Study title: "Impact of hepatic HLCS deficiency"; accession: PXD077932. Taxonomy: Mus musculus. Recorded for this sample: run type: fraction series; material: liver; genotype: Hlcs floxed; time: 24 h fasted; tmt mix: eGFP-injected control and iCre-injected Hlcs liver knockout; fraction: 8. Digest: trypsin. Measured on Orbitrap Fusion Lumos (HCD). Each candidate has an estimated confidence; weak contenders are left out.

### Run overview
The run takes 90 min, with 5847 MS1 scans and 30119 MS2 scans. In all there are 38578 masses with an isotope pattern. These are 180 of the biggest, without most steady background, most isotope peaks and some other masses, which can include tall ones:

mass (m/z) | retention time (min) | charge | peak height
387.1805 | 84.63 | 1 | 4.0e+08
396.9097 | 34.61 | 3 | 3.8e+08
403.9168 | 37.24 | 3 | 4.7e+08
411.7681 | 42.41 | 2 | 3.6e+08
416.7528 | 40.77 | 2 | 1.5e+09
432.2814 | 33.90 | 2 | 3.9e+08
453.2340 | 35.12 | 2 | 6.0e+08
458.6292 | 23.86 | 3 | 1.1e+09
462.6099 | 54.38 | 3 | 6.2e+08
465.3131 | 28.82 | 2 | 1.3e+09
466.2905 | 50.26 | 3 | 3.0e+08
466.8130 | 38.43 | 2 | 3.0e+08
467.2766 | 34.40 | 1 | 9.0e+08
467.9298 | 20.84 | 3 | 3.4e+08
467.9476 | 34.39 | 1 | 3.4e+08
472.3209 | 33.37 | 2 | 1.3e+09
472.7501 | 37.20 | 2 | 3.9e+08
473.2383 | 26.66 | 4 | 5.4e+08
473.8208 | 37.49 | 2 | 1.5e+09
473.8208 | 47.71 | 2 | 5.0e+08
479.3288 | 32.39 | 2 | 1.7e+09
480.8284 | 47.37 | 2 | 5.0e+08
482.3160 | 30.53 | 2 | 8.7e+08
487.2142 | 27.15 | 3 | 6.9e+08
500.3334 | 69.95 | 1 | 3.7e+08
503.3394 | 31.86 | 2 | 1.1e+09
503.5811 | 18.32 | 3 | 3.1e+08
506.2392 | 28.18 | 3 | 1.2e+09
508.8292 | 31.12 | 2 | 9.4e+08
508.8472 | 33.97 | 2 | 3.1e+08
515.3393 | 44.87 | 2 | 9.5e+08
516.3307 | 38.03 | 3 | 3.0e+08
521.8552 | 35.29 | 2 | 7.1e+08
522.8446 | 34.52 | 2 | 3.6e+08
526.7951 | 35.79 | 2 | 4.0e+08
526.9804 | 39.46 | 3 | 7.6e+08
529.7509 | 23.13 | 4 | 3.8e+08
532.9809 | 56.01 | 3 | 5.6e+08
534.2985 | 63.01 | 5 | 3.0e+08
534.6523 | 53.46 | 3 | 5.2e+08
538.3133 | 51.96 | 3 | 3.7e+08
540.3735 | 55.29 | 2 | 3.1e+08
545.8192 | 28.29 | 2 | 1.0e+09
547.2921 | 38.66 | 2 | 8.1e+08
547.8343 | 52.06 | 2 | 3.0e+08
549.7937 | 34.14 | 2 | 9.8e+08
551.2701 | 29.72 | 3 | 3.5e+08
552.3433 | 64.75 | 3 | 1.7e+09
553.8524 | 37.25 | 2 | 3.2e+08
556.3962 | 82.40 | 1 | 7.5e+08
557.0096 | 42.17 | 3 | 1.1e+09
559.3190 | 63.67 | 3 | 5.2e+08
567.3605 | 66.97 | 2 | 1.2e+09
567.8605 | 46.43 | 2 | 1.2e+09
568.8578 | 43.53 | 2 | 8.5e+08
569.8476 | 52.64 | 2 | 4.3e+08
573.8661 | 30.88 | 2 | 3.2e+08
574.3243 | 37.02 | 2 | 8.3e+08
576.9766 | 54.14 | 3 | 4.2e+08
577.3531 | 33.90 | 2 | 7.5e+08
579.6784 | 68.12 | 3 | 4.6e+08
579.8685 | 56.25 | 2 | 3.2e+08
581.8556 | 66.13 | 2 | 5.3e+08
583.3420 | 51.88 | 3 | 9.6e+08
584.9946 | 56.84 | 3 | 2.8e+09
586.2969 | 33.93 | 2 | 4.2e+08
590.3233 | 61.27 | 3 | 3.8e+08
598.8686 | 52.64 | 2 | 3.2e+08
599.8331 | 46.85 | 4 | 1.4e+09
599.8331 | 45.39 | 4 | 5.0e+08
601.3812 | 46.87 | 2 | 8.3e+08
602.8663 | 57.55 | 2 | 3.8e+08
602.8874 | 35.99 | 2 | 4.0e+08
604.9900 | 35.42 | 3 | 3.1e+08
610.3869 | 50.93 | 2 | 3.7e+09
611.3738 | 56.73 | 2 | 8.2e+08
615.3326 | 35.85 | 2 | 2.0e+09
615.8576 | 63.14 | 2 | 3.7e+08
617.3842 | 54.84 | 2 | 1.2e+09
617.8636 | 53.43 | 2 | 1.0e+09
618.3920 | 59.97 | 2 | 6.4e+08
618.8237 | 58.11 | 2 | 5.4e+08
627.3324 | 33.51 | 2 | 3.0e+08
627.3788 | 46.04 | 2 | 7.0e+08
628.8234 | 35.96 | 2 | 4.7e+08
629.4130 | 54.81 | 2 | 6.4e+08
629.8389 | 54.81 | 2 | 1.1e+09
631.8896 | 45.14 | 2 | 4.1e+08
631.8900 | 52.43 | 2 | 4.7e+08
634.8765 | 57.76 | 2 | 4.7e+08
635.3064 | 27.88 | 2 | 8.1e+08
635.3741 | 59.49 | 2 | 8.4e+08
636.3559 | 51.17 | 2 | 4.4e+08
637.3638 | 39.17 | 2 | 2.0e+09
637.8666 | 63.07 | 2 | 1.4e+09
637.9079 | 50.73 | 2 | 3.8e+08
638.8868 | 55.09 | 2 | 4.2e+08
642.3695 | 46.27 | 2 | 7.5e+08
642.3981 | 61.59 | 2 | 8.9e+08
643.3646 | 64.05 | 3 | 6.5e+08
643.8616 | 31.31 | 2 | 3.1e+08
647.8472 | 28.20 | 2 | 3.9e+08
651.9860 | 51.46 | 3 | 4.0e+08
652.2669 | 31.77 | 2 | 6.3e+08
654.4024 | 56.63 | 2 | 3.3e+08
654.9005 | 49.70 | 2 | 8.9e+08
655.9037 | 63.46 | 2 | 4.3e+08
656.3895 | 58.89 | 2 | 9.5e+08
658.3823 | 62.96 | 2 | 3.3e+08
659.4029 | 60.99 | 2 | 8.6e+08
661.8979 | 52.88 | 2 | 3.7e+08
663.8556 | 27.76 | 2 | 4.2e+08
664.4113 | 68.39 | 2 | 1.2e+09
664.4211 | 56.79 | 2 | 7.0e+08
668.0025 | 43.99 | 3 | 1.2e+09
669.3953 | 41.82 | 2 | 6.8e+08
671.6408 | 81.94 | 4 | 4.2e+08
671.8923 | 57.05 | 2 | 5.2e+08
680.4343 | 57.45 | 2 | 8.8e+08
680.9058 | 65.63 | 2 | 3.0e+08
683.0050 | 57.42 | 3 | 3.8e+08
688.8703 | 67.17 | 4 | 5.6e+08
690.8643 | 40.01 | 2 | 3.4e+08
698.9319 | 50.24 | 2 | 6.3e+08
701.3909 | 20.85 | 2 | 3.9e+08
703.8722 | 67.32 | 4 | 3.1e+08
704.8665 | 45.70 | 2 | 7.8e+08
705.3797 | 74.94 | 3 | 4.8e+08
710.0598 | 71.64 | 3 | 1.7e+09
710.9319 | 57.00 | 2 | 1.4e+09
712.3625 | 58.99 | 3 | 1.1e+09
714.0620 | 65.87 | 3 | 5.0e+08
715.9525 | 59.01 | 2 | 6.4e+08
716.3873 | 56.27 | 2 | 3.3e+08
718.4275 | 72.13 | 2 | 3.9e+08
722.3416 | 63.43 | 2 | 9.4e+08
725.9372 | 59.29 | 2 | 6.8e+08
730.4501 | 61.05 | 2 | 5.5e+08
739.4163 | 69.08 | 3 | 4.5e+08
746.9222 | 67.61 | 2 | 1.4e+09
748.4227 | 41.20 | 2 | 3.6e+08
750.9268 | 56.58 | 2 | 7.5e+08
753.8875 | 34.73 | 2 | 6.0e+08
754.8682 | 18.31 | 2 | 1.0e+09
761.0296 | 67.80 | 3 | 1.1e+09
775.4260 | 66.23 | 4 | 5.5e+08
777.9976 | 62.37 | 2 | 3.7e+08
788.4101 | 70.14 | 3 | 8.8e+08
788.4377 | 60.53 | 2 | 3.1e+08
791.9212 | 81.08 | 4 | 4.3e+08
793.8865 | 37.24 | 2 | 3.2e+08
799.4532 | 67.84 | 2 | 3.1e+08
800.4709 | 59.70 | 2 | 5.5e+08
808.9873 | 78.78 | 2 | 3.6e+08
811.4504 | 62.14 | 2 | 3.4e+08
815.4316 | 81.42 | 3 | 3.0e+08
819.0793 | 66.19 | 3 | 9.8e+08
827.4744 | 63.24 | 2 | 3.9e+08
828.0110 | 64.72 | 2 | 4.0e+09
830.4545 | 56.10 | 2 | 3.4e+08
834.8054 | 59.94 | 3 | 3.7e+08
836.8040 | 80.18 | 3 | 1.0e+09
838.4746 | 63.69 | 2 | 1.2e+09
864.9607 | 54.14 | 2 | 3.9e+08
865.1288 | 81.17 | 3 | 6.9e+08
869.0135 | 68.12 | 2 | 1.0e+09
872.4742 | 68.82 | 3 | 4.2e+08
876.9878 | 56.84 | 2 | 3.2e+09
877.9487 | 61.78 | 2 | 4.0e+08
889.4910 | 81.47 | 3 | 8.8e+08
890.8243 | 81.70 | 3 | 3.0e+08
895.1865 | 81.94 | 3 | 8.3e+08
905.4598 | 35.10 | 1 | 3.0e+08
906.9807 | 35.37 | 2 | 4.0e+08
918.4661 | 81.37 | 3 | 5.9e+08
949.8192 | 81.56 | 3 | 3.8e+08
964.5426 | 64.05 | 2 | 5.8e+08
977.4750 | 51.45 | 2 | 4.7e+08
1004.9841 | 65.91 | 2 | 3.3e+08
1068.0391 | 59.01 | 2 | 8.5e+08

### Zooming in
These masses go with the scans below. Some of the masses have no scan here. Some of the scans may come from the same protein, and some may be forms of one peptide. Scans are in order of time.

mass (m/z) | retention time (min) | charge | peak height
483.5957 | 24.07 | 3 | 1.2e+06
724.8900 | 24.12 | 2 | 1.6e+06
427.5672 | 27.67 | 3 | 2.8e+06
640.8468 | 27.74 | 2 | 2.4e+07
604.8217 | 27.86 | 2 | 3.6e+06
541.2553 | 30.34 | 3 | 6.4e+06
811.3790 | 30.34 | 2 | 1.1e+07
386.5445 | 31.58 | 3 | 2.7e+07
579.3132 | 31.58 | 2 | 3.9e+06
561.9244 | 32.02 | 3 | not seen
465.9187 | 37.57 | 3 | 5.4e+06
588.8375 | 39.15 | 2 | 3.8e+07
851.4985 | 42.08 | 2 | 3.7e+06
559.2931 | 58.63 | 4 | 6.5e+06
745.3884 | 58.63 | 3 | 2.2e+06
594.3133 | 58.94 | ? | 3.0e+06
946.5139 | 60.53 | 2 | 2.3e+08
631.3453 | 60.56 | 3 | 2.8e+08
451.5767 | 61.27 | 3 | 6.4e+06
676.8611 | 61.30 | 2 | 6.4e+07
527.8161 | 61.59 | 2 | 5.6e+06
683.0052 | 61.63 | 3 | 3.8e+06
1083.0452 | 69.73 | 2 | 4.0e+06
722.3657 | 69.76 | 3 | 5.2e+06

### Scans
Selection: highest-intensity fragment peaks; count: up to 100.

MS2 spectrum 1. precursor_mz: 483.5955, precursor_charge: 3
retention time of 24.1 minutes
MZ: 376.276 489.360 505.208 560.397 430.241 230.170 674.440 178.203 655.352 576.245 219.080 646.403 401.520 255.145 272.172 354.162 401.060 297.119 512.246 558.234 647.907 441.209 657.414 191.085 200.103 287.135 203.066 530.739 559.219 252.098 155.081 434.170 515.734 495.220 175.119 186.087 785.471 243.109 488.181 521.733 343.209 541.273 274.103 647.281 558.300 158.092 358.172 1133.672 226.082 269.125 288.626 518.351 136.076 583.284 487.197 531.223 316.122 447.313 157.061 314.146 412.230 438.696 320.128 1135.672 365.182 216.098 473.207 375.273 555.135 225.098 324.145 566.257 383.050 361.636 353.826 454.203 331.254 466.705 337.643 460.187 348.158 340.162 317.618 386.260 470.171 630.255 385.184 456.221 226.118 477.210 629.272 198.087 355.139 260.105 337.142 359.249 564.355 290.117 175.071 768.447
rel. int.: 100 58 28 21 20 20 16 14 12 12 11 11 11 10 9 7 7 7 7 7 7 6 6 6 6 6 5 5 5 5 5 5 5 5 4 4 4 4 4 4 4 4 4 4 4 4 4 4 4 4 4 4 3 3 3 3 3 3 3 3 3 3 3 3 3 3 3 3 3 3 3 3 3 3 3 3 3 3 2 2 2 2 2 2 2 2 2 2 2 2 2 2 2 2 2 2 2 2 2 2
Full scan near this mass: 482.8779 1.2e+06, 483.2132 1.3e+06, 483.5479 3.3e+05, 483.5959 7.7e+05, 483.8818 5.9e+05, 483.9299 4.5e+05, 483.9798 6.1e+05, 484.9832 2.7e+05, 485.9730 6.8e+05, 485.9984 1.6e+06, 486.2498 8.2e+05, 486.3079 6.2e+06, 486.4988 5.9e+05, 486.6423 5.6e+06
Marked peaks: y1 376.276 | y2 489.360 | y3 560.397 | y4 674.440 | b2 219.080 | b3 320.128 | b4 434.170 | b5 505.208 | b6 576.245 | b7 647.281 | y1-NH3 359.249 | y4-NH3 657.414 | y5-NH3 785.471 | b2-CH4SO 155.081 | b5-CH4SO 441.209 | b5-H2O 487.197 | b5-NH3 488.181 | b6-CH4SO 512.246 | b6-H2O 558.234 | b6-NH3 559.219 | b7-CH4SO 583.284 | b7-H2O 629.272 | b7-NH3 630.255 | a2 191.085 | a5 477.210 | int NA-CO 158.092 | int NA 186.087 | int TN-H2O 198.087 | int AQ 200.103 | int TN 216.098 | int QN 243.109 | int ATN-H2O 269.125 | int ATN 287.135 | int AQN 314.146 | int ATNA 358.172 | int AAQN 385.184 | cleaved tag 230.170
Top candidate: M(ox)ATNAAAQNAIK(tmt) [near certain]
Protein: Talin-1 (Tln1, P26039)

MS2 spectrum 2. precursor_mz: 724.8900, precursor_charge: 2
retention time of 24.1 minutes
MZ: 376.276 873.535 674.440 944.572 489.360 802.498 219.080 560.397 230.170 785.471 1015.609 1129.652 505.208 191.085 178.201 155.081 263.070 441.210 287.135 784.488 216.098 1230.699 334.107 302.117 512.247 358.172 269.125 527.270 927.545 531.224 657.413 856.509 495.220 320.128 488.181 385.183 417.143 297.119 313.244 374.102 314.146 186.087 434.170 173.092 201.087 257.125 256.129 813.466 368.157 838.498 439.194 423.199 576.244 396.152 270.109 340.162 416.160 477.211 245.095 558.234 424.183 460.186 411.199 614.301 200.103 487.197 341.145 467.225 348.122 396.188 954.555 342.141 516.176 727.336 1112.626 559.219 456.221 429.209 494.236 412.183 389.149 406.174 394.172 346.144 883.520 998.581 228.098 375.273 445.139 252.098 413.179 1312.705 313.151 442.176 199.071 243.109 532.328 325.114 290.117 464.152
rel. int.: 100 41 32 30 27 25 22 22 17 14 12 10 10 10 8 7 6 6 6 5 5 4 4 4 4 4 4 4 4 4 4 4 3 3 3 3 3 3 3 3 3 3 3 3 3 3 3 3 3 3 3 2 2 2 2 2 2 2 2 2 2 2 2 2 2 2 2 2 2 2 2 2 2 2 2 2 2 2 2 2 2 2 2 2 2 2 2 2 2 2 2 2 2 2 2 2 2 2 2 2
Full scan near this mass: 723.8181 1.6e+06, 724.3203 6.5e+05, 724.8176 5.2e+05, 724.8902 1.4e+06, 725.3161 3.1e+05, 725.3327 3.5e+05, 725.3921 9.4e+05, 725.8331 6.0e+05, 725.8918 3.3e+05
Same neutral mass as scan 1, in a different charge state and at about the same time. The peaks in common include scan 1's b3, b4, b5, b6, y1, y2, y3 and y4.
Marked peaks: y1 376.276 | y2 489.360 | y3 560.397 | y4 674.440 | y5 802.498 | y6 873.535 | y7 944.572 | y8 1015.609 | y9 1129.652 | y10 1230.699 | b2 219.080 | b3 320.128 | b4 434.170 | b5 505.208 | b6 576.244 | y4-NH3 657.413 | y5-NH3 785.471 | y6-NH3 856.509 | y7-NH3 927.545 | y8-NH3 998.581 | y9-NH3 1112.626 | b2-CH4SO 155.081 | b3-CH4SO 256.129 | b3-H2O 302.117 | b4-H2O 416.160 | b4-NH3 417.143 | b5-CH4SO 441.210 | b5-H2O 487.197 | b5-NH3 488.181 | b6-CH4SO 512.247 | b6-H2O 558.234 | b6-NH3 559.219 | a2 191.085 | a4 406.174 | a5 477.211 | int AT 173.092 | int NA 186.087 | int AQ 200.103 | int TN 216.098 | int QN 243.109 | int NAA 257.125 | int ATN-H2O 269.125 | int ATN 287.135 | int AQN 314.146 | int ATNA 358.172 | int AAQN 385.183 | cleaved tag 230.170
Top candidate: M(ox)ATNAAAQNAIK(tmt) [near certain]
Protein: Talin-1 (Tln1, P26039)

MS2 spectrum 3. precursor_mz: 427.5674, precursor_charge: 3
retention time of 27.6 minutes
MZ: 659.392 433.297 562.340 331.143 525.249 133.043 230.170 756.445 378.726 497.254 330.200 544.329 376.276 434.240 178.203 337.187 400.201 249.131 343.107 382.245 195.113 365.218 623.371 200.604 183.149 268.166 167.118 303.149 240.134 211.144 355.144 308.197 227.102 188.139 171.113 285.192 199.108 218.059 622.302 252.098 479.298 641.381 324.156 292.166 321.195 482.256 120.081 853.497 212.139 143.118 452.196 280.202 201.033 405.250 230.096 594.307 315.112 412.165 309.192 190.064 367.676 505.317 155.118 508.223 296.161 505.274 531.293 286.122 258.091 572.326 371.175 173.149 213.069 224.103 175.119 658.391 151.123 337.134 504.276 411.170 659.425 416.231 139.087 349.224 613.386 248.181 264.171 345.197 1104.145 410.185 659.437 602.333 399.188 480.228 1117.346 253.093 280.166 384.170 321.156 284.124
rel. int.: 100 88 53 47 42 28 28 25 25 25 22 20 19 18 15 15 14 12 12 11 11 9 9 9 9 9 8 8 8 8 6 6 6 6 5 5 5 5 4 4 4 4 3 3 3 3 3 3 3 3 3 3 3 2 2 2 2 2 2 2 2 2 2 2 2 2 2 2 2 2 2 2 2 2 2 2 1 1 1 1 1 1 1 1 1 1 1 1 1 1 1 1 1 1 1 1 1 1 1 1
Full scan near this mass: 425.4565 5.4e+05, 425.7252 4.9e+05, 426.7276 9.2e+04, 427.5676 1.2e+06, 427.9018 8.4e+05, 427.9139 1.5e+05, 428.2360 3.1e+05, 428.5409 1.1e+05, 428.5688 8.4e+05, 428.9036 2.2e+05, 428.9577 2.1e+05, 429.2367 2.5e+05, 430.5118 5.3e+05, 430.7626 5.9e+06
Marked peaks: y1 376.276 | y2 433.297 | y3 562.340 | y4 659.392 | y4^2 330.200 | y5 756.445 | y5^2 378.726 | y6 853.497 | b2 171.113 | b3 331.143 | b5 525.249 | b6 622.302 | y3-H2O 544.329 | y4-H2O 641.381 | y4-H2O^2 321.195 | b4-H2O 410.185 | a2 143.118 | a3 303.149 | a5 497.254 | a6 594.307 | int PP-CO 167.118 | int GC(cam)-CO 190.064 | int PP 195.113 | int PE-CO 199.108 | int GC(cam) 218.059 | int PE 227.102 | int C(cam)P-CO 230.096 | int C(cam)P 258.091 | int PEG 284.124 | int PPP 292.166 | int GC(cam)P 315.112 | int PPE 324.156 | int C(cam)PP 355.144 | int GC(cam)PP 412.165 | int C(cam)PPP 452.196 | imm(C(cam)) 133.043 | cleaved tag 230.170
Top candidate: LGC(cam)PPPPEGK(tmt) [near certain]
Protein: Histidine-rich glycoprotein (Hrg, Q9ESB3)

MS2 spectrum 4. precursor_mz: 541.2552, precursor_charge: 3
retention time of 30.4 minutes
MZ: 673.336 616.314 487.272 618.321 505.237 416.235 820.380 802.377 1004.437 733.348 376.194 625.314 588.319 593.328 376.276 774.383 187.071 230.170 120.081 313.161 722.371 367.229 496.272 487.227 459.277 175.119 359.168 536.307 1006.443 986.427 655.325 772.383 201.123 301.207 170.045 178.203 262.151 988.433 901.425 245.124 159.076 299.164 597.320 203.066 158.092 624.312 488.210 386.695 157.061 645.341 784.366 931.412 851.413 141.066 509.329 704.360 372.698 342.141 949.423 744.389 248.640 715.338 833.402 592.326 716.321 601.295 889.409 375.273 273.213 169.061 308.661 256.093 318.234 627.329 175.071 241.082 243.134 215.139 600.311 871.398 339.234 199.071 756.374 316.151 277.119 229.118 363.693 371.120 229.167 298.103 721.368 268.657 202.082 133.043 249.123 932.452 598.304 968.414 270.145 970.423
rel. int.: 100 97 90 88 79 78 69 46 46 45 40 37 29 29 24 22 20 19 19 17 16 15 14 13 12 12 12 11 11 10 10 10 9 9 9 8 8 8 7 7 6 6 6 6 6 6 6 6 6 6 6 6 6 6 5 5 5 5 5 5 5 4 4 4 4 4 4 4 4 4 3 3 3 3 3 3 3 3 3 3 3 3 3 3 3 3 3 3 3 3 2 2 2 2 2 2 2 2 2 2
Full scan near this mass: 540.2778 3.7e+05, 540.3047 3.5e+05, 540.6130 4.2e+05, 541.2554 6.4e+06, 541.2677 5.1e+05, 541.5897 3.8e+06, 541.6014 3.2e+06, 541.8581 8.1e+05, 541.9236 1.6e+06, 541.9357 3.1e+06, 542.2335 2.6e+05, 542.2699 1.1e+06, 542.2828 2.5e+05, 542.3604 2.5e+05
Marked peaks: y1 175.119 | y2 262.151 | y3 376.194 | y4 505.237 | y5 618.321 | y6 733.348 | y7 820.380 | y8 949.423 | y9 1006.443 | b1 301.207 | b2 416.235 | b3 487.272 | b4 616.314 | b5 673.336 | b6 802.377 | b7 889.409 | b8 1004.437 | y1-NH3 158.092 | y2-NH3 245.124 | y3-NH3 359.168 | y4-H2O 487.227 | y4-NH3 488.210 | y5-H2O 600.311 | y5-NH3 601.295 | y6-H2O 715.338 | y6-NH3 716.321 | y8-H2O 931.412 | y9-H2O 988.433 | b4-H2O 598.304 | b5-H2O 655.325 | b6-H2O 784.366 | b7-H2O 871.398 | b8-H2O 986.427 | a1 273.213 | a3 459.277 | a4 588.319 | a5 645.341 | a6 774.383 | int DA-CO 159.076 | int SD-CO 175.071 | int DA 187.071 | int DL-CO 201.123 | int NS 202.082 | int SD 203.066 | int LE-CO 215.139 | int DL 229.118 | int LE 243.134 | int SDL 316.151 | cleaved tag 230.170
Top candidate: (tmt)-ADAEGESDLENSR [near certain]
Protein: Talin-1 (Tln1, P26039)
Further peaks fit a co-eluting peptide: (tmt)-HEEFEEGC(cam)K(tmt) [z=3] - y1 376.276 | b2 496.272 | y2 536.307 | y3 593.328 | b3 625.314 | y4 722.371 | b4 772.383 | y5 851.413 | b5 901.425

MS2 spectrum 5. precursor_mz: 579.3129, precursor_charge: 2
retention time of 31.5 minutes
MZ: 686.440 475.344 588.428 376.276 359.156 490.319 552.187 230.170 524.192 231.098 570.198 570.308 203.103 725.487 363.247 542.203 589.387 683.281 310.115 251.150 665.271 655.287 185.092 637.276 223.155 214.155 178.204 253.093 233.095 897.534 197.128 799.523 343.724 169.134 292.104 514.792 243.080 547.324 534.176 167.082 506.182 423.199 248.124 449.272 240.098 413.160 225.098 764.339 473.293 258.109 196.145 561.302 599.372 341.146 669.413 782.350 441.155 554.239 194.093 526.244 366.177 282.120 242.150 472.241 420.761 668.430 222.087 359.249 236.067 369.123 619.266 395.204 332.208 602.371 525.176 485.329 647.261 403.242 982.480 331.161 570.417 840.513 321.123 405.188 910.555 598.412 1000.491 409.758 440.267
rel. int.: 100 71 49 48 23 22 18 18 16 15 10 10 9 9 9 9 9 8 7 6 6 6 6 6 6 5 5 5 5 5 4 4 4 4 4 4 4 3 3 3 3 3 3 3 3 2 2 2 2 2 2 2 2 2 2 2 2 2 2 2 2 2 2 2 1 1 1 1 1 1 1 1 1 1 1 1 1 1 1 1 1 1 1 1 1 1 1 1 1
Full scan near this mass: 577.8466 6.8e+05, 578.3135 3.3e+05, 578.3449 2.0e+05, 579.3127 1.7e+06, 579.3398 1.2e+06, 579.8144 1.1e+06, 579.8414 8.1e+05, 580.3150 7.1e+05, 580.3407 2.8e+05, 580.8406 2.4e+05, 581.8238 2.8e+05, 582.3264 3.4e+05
Marked peaks: y1 376.276 | y2 475.344 | y3 588.428 | y4 725.487 | y4^2 363.247 | y5 840.513 | y5^2 420.761 | y6 897.534 | y6^2 449.272 | y7^2 514.792 | b5 570.198 | b6 683.281 | b7 782.350 | y1-NH3 359.249 | y3-H2O 570.417 | y6-H2O^2 440.267 | b2-H2O 243.080 | b5-H2O 552.187 | b6-H2O 665.271 | b7-H2O 764.339 | a2 233.095 | a5 542.203 | a6 655.287 | precursor-H2O^2 570.308 | int HL-CO 223.155 | int DH-CO 225.098 | int HL 251.150 | int DH 253.093 | int GDH 310.115 | int DHL 366.177 | int GDHL 423.199 | int MGDH 441.155 | cleaved tag 230.170
Top candidate: EMGDHLVK(tmt) [near certain]
Protein: 4-hydroxyphenylpyruvate dioxygenase (Hpd, P49429)

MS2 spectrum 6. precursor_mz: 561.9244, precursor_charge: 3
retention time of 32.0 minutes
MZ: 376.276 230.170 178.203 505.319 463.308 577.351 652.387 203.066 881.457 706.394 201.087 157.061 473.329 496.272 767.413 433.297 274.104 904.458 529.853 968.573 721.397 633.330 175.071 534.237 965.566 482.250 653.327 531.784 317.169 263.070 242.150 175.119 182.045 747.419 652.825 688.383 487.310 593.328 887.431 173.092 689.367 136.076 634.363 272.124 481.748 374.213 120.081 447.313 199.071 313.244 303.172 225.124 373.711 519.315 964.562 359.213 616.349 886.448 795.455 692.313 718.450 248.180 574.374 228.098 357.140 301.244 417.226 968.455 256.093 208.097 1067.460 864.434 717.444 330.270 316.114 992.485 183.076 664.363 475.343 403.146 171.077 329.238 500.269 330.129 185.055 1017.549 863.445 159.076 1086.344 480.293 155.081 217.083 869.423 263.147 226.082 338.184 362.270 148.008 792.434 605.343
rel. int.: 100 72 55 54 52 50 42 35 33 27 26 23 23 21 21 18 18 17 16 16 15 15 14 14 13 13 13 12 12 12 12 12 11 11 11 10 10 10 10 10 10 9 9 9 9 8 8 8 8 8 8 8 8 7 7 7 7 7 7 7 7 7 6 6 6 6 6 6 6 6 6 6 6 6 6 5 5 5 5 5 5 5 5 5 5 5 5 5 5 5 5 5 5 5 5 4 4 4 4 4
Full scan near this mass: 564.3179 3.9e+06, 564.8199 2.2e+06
Marked peaks: y1 376.276 | y2 463.308 | y3 577.351 | y4 706.394 | y6 968.455 | b2 203.066 | b3 274.104 | b4 403.146 | y4-H2O 688.383 | y4-NH3 689.367 | y6-CH4SO 904.458 | y7-CH4SO 1017.549 | b2-H2O 185.055 | b3-H2O 256.093 | a2 175.071 | int AEA 272.124 | int DAE 316.114 | int EAE 330.129 | cleaved tag 230.170
Top candidate: SDAEAEIDM(ox)ENSK(tmt) [near certain]
Protein: a variant or close relative of Talin-1 (Tln1, P26039)

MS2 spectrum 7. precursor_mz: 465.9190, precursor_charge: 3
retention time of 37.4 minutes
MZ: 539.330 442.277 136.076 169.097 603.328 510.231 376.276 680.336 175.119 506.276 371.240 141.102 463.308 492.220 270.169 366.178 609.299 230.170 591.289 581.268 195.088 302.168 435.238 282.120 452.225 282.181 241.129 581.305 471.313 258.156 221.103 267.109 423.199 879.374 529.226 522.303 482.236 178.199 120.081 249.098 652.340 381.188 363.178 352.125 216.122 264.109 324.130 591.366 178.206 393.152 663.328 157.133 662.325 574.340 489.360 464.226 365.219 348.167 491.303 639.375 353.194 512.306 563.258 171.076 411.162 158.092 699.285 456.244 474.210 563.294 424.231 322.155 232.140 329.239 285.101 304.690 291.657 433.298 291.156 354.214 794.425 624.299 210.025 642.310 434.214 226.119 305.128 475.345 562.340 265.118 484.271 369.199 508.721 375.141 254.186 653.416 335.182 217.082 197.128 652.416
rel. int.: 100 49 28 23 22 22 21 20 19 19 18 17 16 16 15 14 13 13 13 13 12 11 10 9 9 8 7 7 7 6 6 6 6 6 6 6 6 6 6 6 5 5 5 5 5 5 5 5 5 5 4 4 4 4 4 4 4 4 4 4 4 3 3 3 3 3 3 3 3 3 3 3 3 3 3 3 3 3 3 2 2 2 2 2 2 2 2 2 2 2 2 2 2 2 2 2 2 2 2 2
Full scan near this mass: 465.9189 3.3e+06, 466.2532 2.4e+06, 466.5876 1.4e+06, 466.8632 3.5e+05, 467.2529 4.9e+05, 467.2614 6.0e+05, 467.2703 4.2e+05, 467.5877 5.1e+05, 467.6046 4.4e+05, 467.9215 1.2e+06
Marked peaks: y1 175.119 | y2 322.155 | y3 435.238 | y4 506.276 | y5 603.328 | y5^2 302.168 | b3 366.178 | b4 423.199 | b5 510.231 | b6 609.299 | b7 680.336 | y1-NH3 158.092 | y2-CH4SO 258.156 | y2-NH3 305.128 | y3-CH4SO 371.240 | y4-CH4SO 442.277 | y5-CH4SO 539.330 | y5-CH4SO^2 270.169 | y6-CH4SO 652.416 | b3-H2O 348.167 | b5-H2O 492.220 | b6-H2O 591.289 | b7-H2O 662.325 | a5 482.236 | a6 581.305 | a7 652.340 | int HGS-H2O 264.109 | int HGS 282.120 | int ALP 282.181 | int EHG 324.130 | int HGSV 381.188 | int EHGS 411.162
Top candidate: VEHGSVALPAIM(ox)R [near certain]
Protein: Talin-1 (Tln1, P26039)

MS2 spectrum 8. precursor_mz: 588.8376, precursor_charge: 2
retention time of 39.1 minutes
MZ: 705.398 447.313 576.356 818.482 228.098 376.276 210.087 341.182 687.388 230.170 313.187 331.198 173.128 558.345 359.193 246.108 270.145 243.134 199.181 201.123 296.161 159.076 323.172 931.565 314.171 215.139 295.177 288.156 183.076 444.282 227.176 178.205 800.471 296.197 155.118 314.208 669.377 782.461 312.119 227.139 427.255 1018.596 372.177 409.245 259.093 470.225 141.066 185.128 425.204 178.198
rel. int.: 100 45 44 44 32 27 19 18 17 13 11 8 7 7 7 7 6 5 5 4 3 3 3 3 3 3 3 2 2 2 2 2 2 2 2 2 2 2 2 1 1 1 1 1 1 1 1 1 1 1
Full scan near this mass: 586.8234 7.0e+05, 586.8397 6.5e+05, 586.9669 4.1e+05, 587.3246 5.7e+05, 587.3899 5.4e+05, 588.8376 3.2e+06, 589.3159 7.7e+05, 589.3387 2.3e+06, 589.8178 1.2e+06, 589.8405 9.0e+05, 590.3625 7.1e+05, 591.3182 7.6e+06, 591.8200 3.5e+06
Marked peaks: y1 376.276 | y2 447.313 | y3 576.356 | y4 705.398 | y5 818.482 | y6 931.565 | y7 1018.596 | b2 159.076 | b3 246.108 | b4 359.193 | y3-H2O 558.345 | y4-H2O 687.388 | y5-H2O 800.471 | b2-H2O 141.066 | b3-H2O 228.098 | b4-H2O 341.182 | a4 331.198 | int SL-CO 173.128 | int LI-CO 199.181 | int SL 201.123 | int IE-CO 215.139 | int LI 227.176 | int IE 243.134 | int EE 259.093 | int SSL-H2O 270.145 | int SSL 288.156 | int SLI-H2O 296.197 | int SLI 314.208 | int IEE 372.177 | cleaved tag 230.170
Top candidate: ASSLIEEAK(tmt) [near certain]
Protein: Talin-1 (Tln1, P26039)

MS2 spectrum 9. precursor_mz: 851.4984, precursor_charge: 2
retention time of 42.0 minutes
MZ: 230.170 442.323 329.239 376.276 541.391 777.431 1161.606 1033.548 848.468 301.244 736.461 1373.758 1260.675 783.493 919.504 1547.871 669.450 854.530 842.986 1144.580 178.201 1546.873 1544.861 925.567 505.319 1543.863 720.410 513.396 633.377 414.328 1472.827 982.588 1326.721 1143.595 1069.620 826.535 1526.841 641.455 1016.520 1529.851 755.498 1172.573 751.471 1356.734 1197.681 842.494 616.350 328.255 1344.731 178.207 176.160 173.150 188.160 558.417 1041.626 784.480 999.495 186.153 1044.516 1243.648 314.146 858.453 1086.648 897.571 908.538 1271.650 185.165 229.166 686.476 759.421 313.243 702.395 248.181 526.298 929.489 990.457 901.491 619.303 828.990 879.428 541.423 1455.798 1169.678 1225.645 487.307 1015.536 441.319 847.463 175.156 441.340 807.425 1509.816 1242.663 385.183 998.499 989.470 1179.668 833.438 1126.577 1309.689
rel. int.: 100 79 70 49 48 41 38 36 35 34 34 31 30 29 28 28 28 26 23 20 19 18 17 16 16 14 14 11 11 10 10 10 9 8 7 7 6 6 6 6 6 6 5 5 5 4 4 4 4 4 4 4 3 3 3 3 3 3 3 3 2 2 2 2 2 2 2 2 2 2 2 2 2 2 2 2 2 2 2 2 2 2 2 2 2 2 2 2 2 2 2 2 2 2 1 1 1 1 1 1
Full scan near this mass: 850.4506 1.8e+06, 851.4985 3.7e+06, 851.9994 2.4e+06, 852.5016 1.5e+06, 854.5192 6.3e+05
Marked peaks: y1 376.276 | y2 505.319 | y3 633.377 | y4 720.410 | y5 777.431 | y6 848.468 | y7 919.504 | y8 1033.548 | y9 1161.606 | y10 1260.675 | y11 1373.758 | b1 329.239 | b2 442.323 | b3 541.391 | b4 669.450 | b5 783.493 | b6 854.530 | b7 925.567 | b8 982.588 | b9 1069.620 | b10 1197.681 | b11 1326.721 | y2-H2O 487.307 | y3-NH3 616.350 | y4-H2O 702.395 | y5-H2O 759.421 | y7-H2O 901.491 | y8-H2O 1015.536 | y8-NH3 1016.520 | y9-H2O 1143.595 | y9-NH3 1144.580 | y10-H2O 1242.663 | y10-NH3 1243.648 | y11-NH3 1356.734 | b7-NH3 908.538 | b10-H2O 1179.668 | b11-NH3 1309.689 | a1 301.244 | a2 414.328 | a3 513.396 | a4 641.455 | a5 755.498 | a6 826.535 | a7 897.571 | a9 1041.626 | a10 1169.678 | precursor-H2O^2 842.494 | precursor-NH3^2 842.986 | int QNA 314.146 | int QNAA 385.183 | cleaved tag 230.170
Top candidate: (tmt)-VLVQNAAGSQEK(tmt) [near certain]
Protein: Talin-1 (Tln1, P26039)

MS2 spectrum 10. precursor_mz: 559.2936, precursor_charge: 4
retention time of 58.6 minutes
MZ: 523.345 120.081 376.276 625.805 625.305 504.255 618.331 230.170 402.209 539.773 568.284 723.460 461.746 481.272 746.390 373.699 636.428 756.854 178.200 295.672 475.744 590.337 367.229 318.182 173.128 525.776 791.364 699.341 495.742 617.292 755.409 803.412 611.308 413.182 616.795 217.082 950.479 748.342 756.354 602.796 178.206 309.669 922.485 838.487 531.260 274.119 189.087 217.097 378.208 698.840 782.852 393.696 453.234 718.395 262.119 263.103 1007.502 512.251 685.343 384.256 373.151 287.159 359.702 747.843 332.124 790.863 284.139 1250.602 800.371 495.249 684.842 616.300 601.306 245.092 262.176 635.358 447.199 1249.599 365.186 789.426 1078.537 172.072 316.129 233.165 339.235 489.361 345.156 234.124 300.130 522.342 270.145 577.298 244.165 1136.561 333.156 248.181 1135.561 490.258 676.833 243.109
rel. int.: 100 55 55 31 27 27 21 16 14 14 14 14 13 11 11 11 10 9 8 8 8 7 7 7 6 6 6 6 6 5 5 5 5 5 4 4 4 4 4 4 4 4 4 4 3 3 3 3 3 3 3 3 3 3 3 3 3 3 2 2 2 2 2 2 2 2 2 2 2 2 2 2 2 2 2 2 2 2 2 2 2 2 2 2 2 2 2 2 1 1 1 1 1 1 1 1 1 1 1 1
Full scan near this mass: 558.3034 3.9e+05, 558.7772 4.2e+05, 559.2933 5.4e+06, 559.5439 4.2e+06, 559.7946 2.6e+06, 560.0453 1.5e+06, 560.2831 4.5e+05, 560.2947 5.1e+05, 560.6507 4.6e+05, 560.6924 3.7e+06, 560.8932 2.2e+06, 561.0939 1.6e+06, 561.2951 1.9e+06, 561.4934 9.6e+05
Marked peaks: y1 376.276 | y2 523.345 | y2^2 262.176 | y3 636.428 | y4 723.460 | y5 838.487 | b1 367.229 | b2 481.272 | b3 618.331 | b3^2 309.669 | b4 746.390 | b4^2 373.699 | b5 803.412 | b5^2 402.209 | b6 950.479 | b6^2 475.744 | b7 1007.502 | b7^2 504.255 | b8 1078.537 | b8^2 539.773 | b9 1135.561 | b9^2 568.284 | b10 1249.599 | b10^2 625.305 | b11^2 698.840 | b12^2 756.354 | b3-NH3 601.306 | b4-NH3^2 365.186 | b5-NH3^2 393.696 | b7-H2O^2 495.249 | b7-NH3^2 495.742 | b8-NH3^2 531.260 | b10-H2O^2 616.300 | b10-NH3^2 616.795 | b12-NH3^2 747.843 | b13-H2O^2 790.863 | a1 339.235 | a3 590.337 | a4 718.395 | a6 922.485 | int GN 172.072 | int NF-CO 234.124 | int AGN 243.109 | int NF 262.119 | int FN(deam) 263.103 | int GAGN 300.130 | int QGF 333.156 | imm(F) 120.081 | cleaved tag 230.170 | b10-NH3^2+i 617.292 | b10^2+i 625.805 | b9+i 1136.561 | b10+i 1250.602
Top candidate: (tmt)-HNHQGFGAGNFN(deam)SLFK(tmt) [near certain]
Protein: 4-hydroxyphenylpyruvate dioxygenase (Hpd, P49429)

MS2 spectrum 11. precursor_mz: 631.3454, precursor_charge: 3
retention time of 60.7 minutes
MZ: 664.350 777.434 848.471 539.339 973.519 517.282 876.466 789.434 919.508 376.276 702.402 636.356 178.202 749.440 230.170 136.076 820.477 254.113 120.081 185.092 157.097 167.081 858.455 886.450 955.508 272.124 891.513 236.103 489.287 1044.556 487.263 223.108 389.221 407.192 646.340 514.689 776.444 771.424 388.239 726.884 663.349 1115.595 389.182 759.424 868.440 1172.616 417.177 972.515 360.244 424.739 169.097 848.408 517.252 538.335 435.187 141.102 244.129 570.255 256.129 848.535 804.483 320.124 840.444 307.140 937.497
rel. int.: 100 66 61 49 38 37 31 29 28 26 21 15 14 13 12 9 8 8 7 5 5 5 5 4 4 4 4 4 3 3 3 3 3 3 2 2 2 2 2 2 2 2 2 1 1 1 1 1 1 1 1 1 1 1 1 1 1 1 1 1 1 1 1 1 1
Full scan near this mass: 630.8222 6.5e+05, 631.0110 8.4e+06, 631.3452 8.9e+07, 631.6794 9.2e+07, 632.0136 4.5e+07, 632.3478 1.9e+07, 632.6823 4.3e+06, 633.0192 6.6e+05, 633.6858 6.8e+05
Marked peaks: y1 376.276 | y2 539.339 | y3 702.402 | y4 789.434 | y5 876.466 | y6 973.519 | y6^2 487.263 | y7 1044.556 | y8 1115.595 | b2 388.239 | b3 517.282 | b4 664.350 | b5 777.434 | b6 848.471 | b7 919.508 | y4-H2O 771.424 | y5-H2O 858.455 | y6-H2O 955.508 | b4-H2O 646.340 | b5-H2O 759.424 | b10-H2O 1172.616 | a2 360.244 | a3 489.287 | a4 636.356 | a5 749.440 | a6 820.477 | a7 891.513 | int AP-CO 141.102 | int PS-CO 157.097 | int PS-H2O 167.081 | int AP 169.097 | int PS 185.092 | int PSS-H2O 254.113 | int APS 256.129 | int PSS 272.124 | int PSSY 435.187 | imm(F) 120.081 | imm(Y) 136.076 | cleaved tag 230.170
Top candidate: (tmt)-GTEFLAAPSSYYK(tmt) [near certain]
Protein: 4-hydroxyphenylpyruvate dioxygenase (Hpd, P49429)

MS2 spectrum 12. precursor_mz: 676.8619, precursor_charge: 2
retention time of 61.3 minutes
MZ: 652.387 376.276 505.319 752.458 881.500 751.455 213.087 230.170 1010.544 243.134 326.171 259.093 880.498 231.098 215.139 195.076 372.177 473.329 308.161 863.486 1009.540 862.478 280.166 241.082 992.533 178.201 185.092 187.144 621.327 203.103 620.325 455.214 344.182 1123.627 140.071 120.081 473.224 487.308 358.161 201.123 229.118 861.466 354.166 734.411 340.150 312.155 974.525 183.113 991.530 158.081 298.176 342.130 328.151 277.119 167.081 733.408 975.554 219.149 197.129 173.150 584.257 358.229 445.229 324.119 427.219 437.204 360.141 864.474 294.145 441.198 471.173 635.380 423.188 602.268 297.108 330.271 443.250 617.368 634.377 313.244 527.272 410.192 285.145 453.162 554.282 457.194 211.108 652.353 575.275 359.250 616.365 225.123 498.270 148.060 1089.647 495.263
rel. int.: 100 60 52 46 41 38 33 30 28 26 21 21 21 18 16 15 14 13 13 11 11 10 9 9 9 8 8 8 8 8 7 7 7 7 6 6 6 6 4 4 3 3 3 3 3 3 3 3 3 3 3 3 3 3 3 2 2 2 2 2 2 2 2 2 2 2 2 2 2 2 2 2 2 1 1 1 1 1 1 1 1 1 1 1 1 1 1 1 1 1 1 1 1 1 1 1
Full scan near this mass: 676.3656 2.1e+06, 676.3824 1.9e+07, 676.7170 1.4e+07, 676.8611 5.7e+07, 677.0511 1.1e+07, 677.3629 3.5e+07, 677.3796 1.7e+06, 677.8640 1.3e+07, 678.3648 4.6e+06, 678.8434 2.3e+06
Marked peaks: y1 376.276 | y2 505.319 | y3 652.387 | y4 751.455 | y5 880.498 | y6 1009.540 | b2 231.098 | b3 344.182 | b4 473.224 | b5 602.268 | y1-NH3 359.250 | y2-H2O 487.308 | y3-H2O 634.377 | y6-H2O 991.530 | b2-H2O 213.087 | b3-H2O 326.171 | b4-H2O 455.214 | b5-H2O 584.257 | a2 203.103 | a4 445.229 | int TL-CO 187.144 | int TL-H2O 197.129 | int EV-CO 201.123 | int EV-H2O 211.108 | int TL 215.139 | int LE-H2O 225.123 | int EV 229.118 | int EE-H2O 241.082 | int LE 243.134 | int EE 259.093 | int FE 277.119 | int EEV-H2O 340.150 | int LEE-H2O 354.166 | int EEV 358.161 | int LEE 372.177 | imm(F) 120.081 | cleaved tag 230.170
Top candidate: ETLEEVFEK(tmt) [near certain]
Protein: Nucleolin (Ncl, P09405)

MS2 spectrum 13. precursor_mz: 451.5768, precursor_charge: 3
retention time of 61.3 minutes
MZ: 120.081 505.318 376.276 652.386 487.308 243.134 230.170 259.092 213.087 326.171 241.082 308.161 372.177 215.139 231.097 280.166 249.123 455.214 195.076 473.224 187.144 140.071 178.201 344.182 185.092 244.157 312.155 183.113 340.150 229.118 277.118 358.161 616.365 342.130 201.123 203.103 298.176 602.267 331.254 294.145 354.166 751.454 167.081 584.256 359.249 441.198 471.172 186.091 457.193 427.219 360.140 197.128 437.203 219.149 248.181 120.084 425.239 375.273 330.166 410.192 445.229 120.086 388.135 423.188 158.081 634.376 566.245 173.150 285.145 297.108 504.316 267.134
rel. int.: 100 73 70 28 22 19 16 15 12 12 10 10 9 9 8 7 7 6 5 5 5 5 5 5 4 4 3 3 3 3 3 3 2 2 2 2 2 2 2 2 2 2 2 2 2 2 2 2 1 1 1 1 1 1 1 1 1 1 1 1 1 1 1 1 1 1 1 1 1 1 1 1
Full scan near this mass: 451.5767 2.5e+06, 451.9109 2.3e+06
Same neutral mass as scan 12, in a different charge state and at about the same time. The peaks in common include that scan's b2, b3, b4, b5, y1, y2, y3 and y4.
Marked peaks: y1 376.276 | y2 505.318 | y3 652.386 | y4 751.454 | b2 231.097 | b3 344.182 | b4 473.224 | b5 602.267 | y1-NH3 359.249 | y2-H2O 487.308 | y2-H2O^2 244.157 | y3-H2O 634.376 | b2-H2O 213.087 | b3-H2O 326.171 | b4-H2O 455.214 | b5-H2O 584.256 | a2 203.103 | a4 445.229 | int TL-CO 187.144 | int TL-H2O 197.128 | int EV-CO 201.123 | int TL 215.139 | int EV 229.118 | int EE-H2O 241.082 | int LE 243.134 | int FE-CO 249.123 | int EE 259.092 | int FE 277.118 | int EEV-H2O 340.150 | int LEE-H2O 354.166 | int EEV 358.161 | int LEE 372.177 | imm(F) 120.081 | cleaved tag 230.170
Top candidate: ETLEEVFEK(tmt) [near certain]
Protein: Nucleolin (Ncl, P09405)

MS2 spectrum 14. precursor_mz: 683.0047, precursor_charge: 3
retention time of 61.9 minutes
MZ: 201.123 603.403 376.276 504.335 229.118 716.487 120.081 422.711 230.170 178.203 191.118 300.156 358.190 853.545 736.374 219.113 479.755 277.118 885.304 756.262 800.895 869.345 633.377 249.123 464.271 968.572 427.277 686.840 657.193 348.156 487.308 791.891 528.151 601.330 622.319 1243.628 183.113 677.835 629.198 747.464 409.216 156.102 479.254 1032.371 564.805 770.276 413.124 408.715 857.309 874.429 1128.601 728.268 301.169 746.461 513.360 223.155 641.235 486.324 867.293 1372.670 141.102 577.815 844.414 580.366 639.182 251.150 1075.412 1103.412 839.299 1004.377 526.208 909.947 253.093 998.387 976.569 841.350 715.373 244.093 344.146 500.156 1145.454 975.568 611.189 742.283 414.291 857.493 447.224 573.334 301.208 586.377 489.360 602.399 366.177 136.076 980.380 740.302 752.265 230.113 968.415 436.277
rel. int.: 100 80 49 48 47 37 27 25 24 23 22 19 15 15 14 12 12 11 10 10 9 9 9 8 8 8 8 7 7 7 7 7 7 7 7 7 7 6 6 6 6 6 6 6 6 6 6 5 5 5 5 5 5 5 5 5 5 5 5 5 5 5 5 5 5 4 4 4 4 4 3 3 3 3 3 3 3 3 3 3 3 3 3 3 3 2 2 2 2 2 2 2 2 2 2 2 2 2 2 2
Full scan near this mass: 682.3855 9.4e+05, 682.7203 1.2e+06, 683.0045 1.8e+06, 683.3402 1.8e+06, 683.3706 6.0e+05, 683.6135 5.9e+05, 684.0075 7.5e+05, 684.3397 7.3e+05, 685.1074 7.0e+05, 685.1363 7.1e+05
Marked peaks: y1 376.276 | y2 504.335 | y3 603.403 | y4 716.487 | y5 853.545 | y5^2 427.277 | y6 968.572 | y7 1128.601 | y7^2 564.805 | y8 1243.628 | y8^2 622.319 | y9 1372.670 | y9^2 686.840 | y10^2 736.374 | y11^2 800.895 | y12^2 874.429 | y13^2 909.947 | b2 229.118 | b3 300.156 | b4 447.224 | y2-H2O 486.324 | y2-NH3 487.308 | y3-NH3 586.377 | y9-H2O^2 677.835 | y11-H2O^2 791.891 | a2 201.123 | int AF-CO 191.118 | int AF 219.113 | int HI-CO 223.155 | int FE-CO 249.123 | int HI 251.150 | int DH 253.093 | int FE 277.118 | int VED 344.146 | int AFE 348.156 | int DHI 366.177 | int C(cam)DH 413.124 | int C(cam)DHI 526.208 | int DC(cam)DH 528.151 | imm(F) 120.081 | cleaved tag 230.170
Top candidate: DIAFEVEDC(cam)DHIVQK(tmt) [near certain]
Protein: 4-hydroxyphenylpyruvate dioxygenase (Hpd, P49429)

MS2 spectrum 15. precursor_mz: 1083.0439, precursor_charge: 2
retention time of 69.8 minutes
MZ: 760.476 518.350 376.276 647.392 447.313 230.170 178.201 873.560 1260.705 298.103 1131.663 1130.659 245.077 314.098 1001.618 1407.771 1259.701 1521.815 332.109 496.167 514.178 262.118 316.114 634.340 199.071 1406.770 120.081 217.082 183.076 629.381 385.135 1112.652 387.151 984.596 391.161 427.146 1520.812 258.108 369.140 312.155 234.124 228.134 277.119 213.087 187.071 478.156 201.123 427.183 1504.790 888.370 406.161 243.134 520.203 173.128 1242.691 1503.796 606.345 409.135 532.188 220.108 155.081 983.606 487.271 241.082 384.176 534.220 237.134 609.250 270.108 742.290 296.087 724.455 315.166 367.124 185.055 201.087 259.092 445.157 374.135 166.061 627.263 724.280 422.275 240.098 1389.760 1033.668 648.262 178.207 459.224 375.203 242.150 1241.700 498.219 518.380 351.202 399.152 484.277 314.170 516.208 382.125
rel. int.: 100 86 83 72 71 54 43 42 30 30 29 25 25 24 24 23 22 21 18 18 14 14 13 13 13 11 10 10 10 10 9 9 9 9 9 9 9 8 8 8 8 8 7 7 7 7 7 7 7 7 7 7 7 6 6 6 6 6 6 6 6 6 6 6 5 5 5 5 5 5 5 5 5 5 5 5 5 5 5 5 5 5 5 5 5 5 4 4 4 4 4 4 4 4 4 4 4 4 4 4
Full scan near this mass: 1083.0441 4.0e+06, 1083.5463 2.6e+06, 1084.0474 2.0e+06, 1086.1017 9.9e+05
Marked peaks: y1 376.276 | y2 447.313 | y3 518.350 | y4 647.392 | y5 760.476 | y6 873.560 | y7 1001.618 | y8 1130.659 | y9 1259.701 | y10 1406.770 | y11 1520.812 | b2 201.087 | b3 316.114 | b4 445.157 | b5 532.188 | y4-H2O 629.381 | y7-H2O 983.606 | y7-NH3 984.596 | y8-H2O 1112.652 | y9-H2O 1241.700 | y11-NH3 1503.796 | b2-H2O 183.076 | b3-H2O 298.103 | b4-H2O 427.146 | b5-H2O 514.178 | b6-H2O 627.263 | b7-NH3 742.290 | b8-H2O 888.370 | int SL-CO 173.128 | int AD 187.071 | int ES-H2O 199.071 | int SL 201.123 | int ES 217.082 | int LN 228.134 | int NF-CO 234.124 | int EQ-H2O 240.098 | int EE-H2O 241.082 | int QI 242.150 | int LE 243.134 | int DE 245.077 | int EQ 258.108 | int EE 259.092 | int NF 262.118 | int FE 277.119 | int DES-H2O 314.098 | int LEA 314.170 | int SLN 315.166 | int DES 332.109 | int EEQ-H2O 369.140 | int LNF 375.203 | int EEQ 387.151 | int NFE 391.161 | int FEE 406.161 | int EQIL 484.277 | int NFEE 520.203 | int FEEQ 534.220 | imm(F) 120.081 | cleaved tag 230.170 | y8+i 1131.663 | y9+i 1260.705 | y11-NH3+i 1504.790
Top candidate: EADESLNFEEQILEAAK(tmt) [near certain]
Protein: Talin-1 (Tln1, P26039)

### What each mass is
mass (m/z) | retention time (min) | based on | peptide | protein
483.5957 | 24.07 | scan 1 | M(ox)ATNAAAQNAIK(tmt) | Tln1
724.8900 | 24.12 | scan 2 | M(ox)ATNAAAQNAIK(tmt) | Tln1
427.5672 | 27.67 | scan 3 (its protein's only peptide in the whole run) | LGC(cam)PPPPEGK(tmt) | Hrg (rests on one peptide)
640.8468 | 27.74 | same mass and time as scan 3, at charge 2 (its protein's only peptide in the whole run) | LGC(cam)PPPPEGK(tmt) | Hrg (rests on one peptide)
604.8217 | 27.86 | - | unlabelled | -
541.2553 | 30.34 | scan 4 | (tmt)-ADAEGESDLENSR | Tln1
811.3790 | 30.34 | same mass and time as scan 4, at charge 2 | (tmt)-ADAEGESDLENSR | Tln1
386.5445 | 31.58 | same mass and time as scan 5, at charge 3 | EMGDHLVK(tmt) | Hpd
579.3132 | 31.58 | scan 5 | EMGDHLVK(tmt) | Hpd
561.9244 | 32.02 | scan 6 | SDAEAEIDM(ox)ENSK(tmt) | a variant or close relative of Tln1
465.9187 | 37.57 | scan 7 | VEHGSVALPAIM(ox)R | Tln1
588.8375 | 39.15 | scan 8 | ASSLIEEAK(tmt) | Tln1
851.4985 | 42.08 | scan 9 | (tmt)-VLVQNAAGSQEK(tmt) | Tln1
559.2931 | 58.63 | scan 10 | (tmt)-HNHQGFGAGNFN(deam)SLFK(tmt) | Hpd
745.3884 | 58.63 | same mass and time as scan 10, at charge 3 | (tmt)-HNHQGFGAGNFN(deam)SLFK(tmt) | Hpd
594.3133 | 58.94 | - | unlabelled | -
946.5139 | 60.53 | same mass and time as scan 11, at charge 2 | (tmt)-GTEFLAAPSSYYK(tmt) | Hpd
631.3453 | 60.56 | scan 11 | (tmt)-GTEFLAAPSSYYK(tmt) | Hpd
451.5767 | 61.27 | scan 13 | ETLEEVFEK(tmt) | Ncl
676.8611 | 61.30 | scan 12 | ETLEEVFEK(tmt) | Ncl
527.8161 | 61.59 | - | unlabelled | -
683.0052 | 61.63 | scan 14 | DIAFEVEDC(cam)DHIVQK(tmt) | Hpd
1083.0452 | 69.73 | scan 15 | EADESLNFEEQILEAAK(tmt) | Tln1
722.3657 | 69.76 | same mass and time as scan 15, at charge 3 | EADESLNFEEQILEAAK(tmt) | Tln1

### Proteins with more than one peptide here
- Scans 1, 2, 4, 6, 7, 8, 9 and 15: 7 peptides of Talin-1 (Tln1, P26039) or of its close relatives.
- Scans 5, 10, 11 and 14: 4 peptides of 4-hydroxyphenylpyruvate dioxygenase (Hpd, P49429). These scans cover residues 81-88, 95-109, 285-297 and 354-369 of its 393 residues.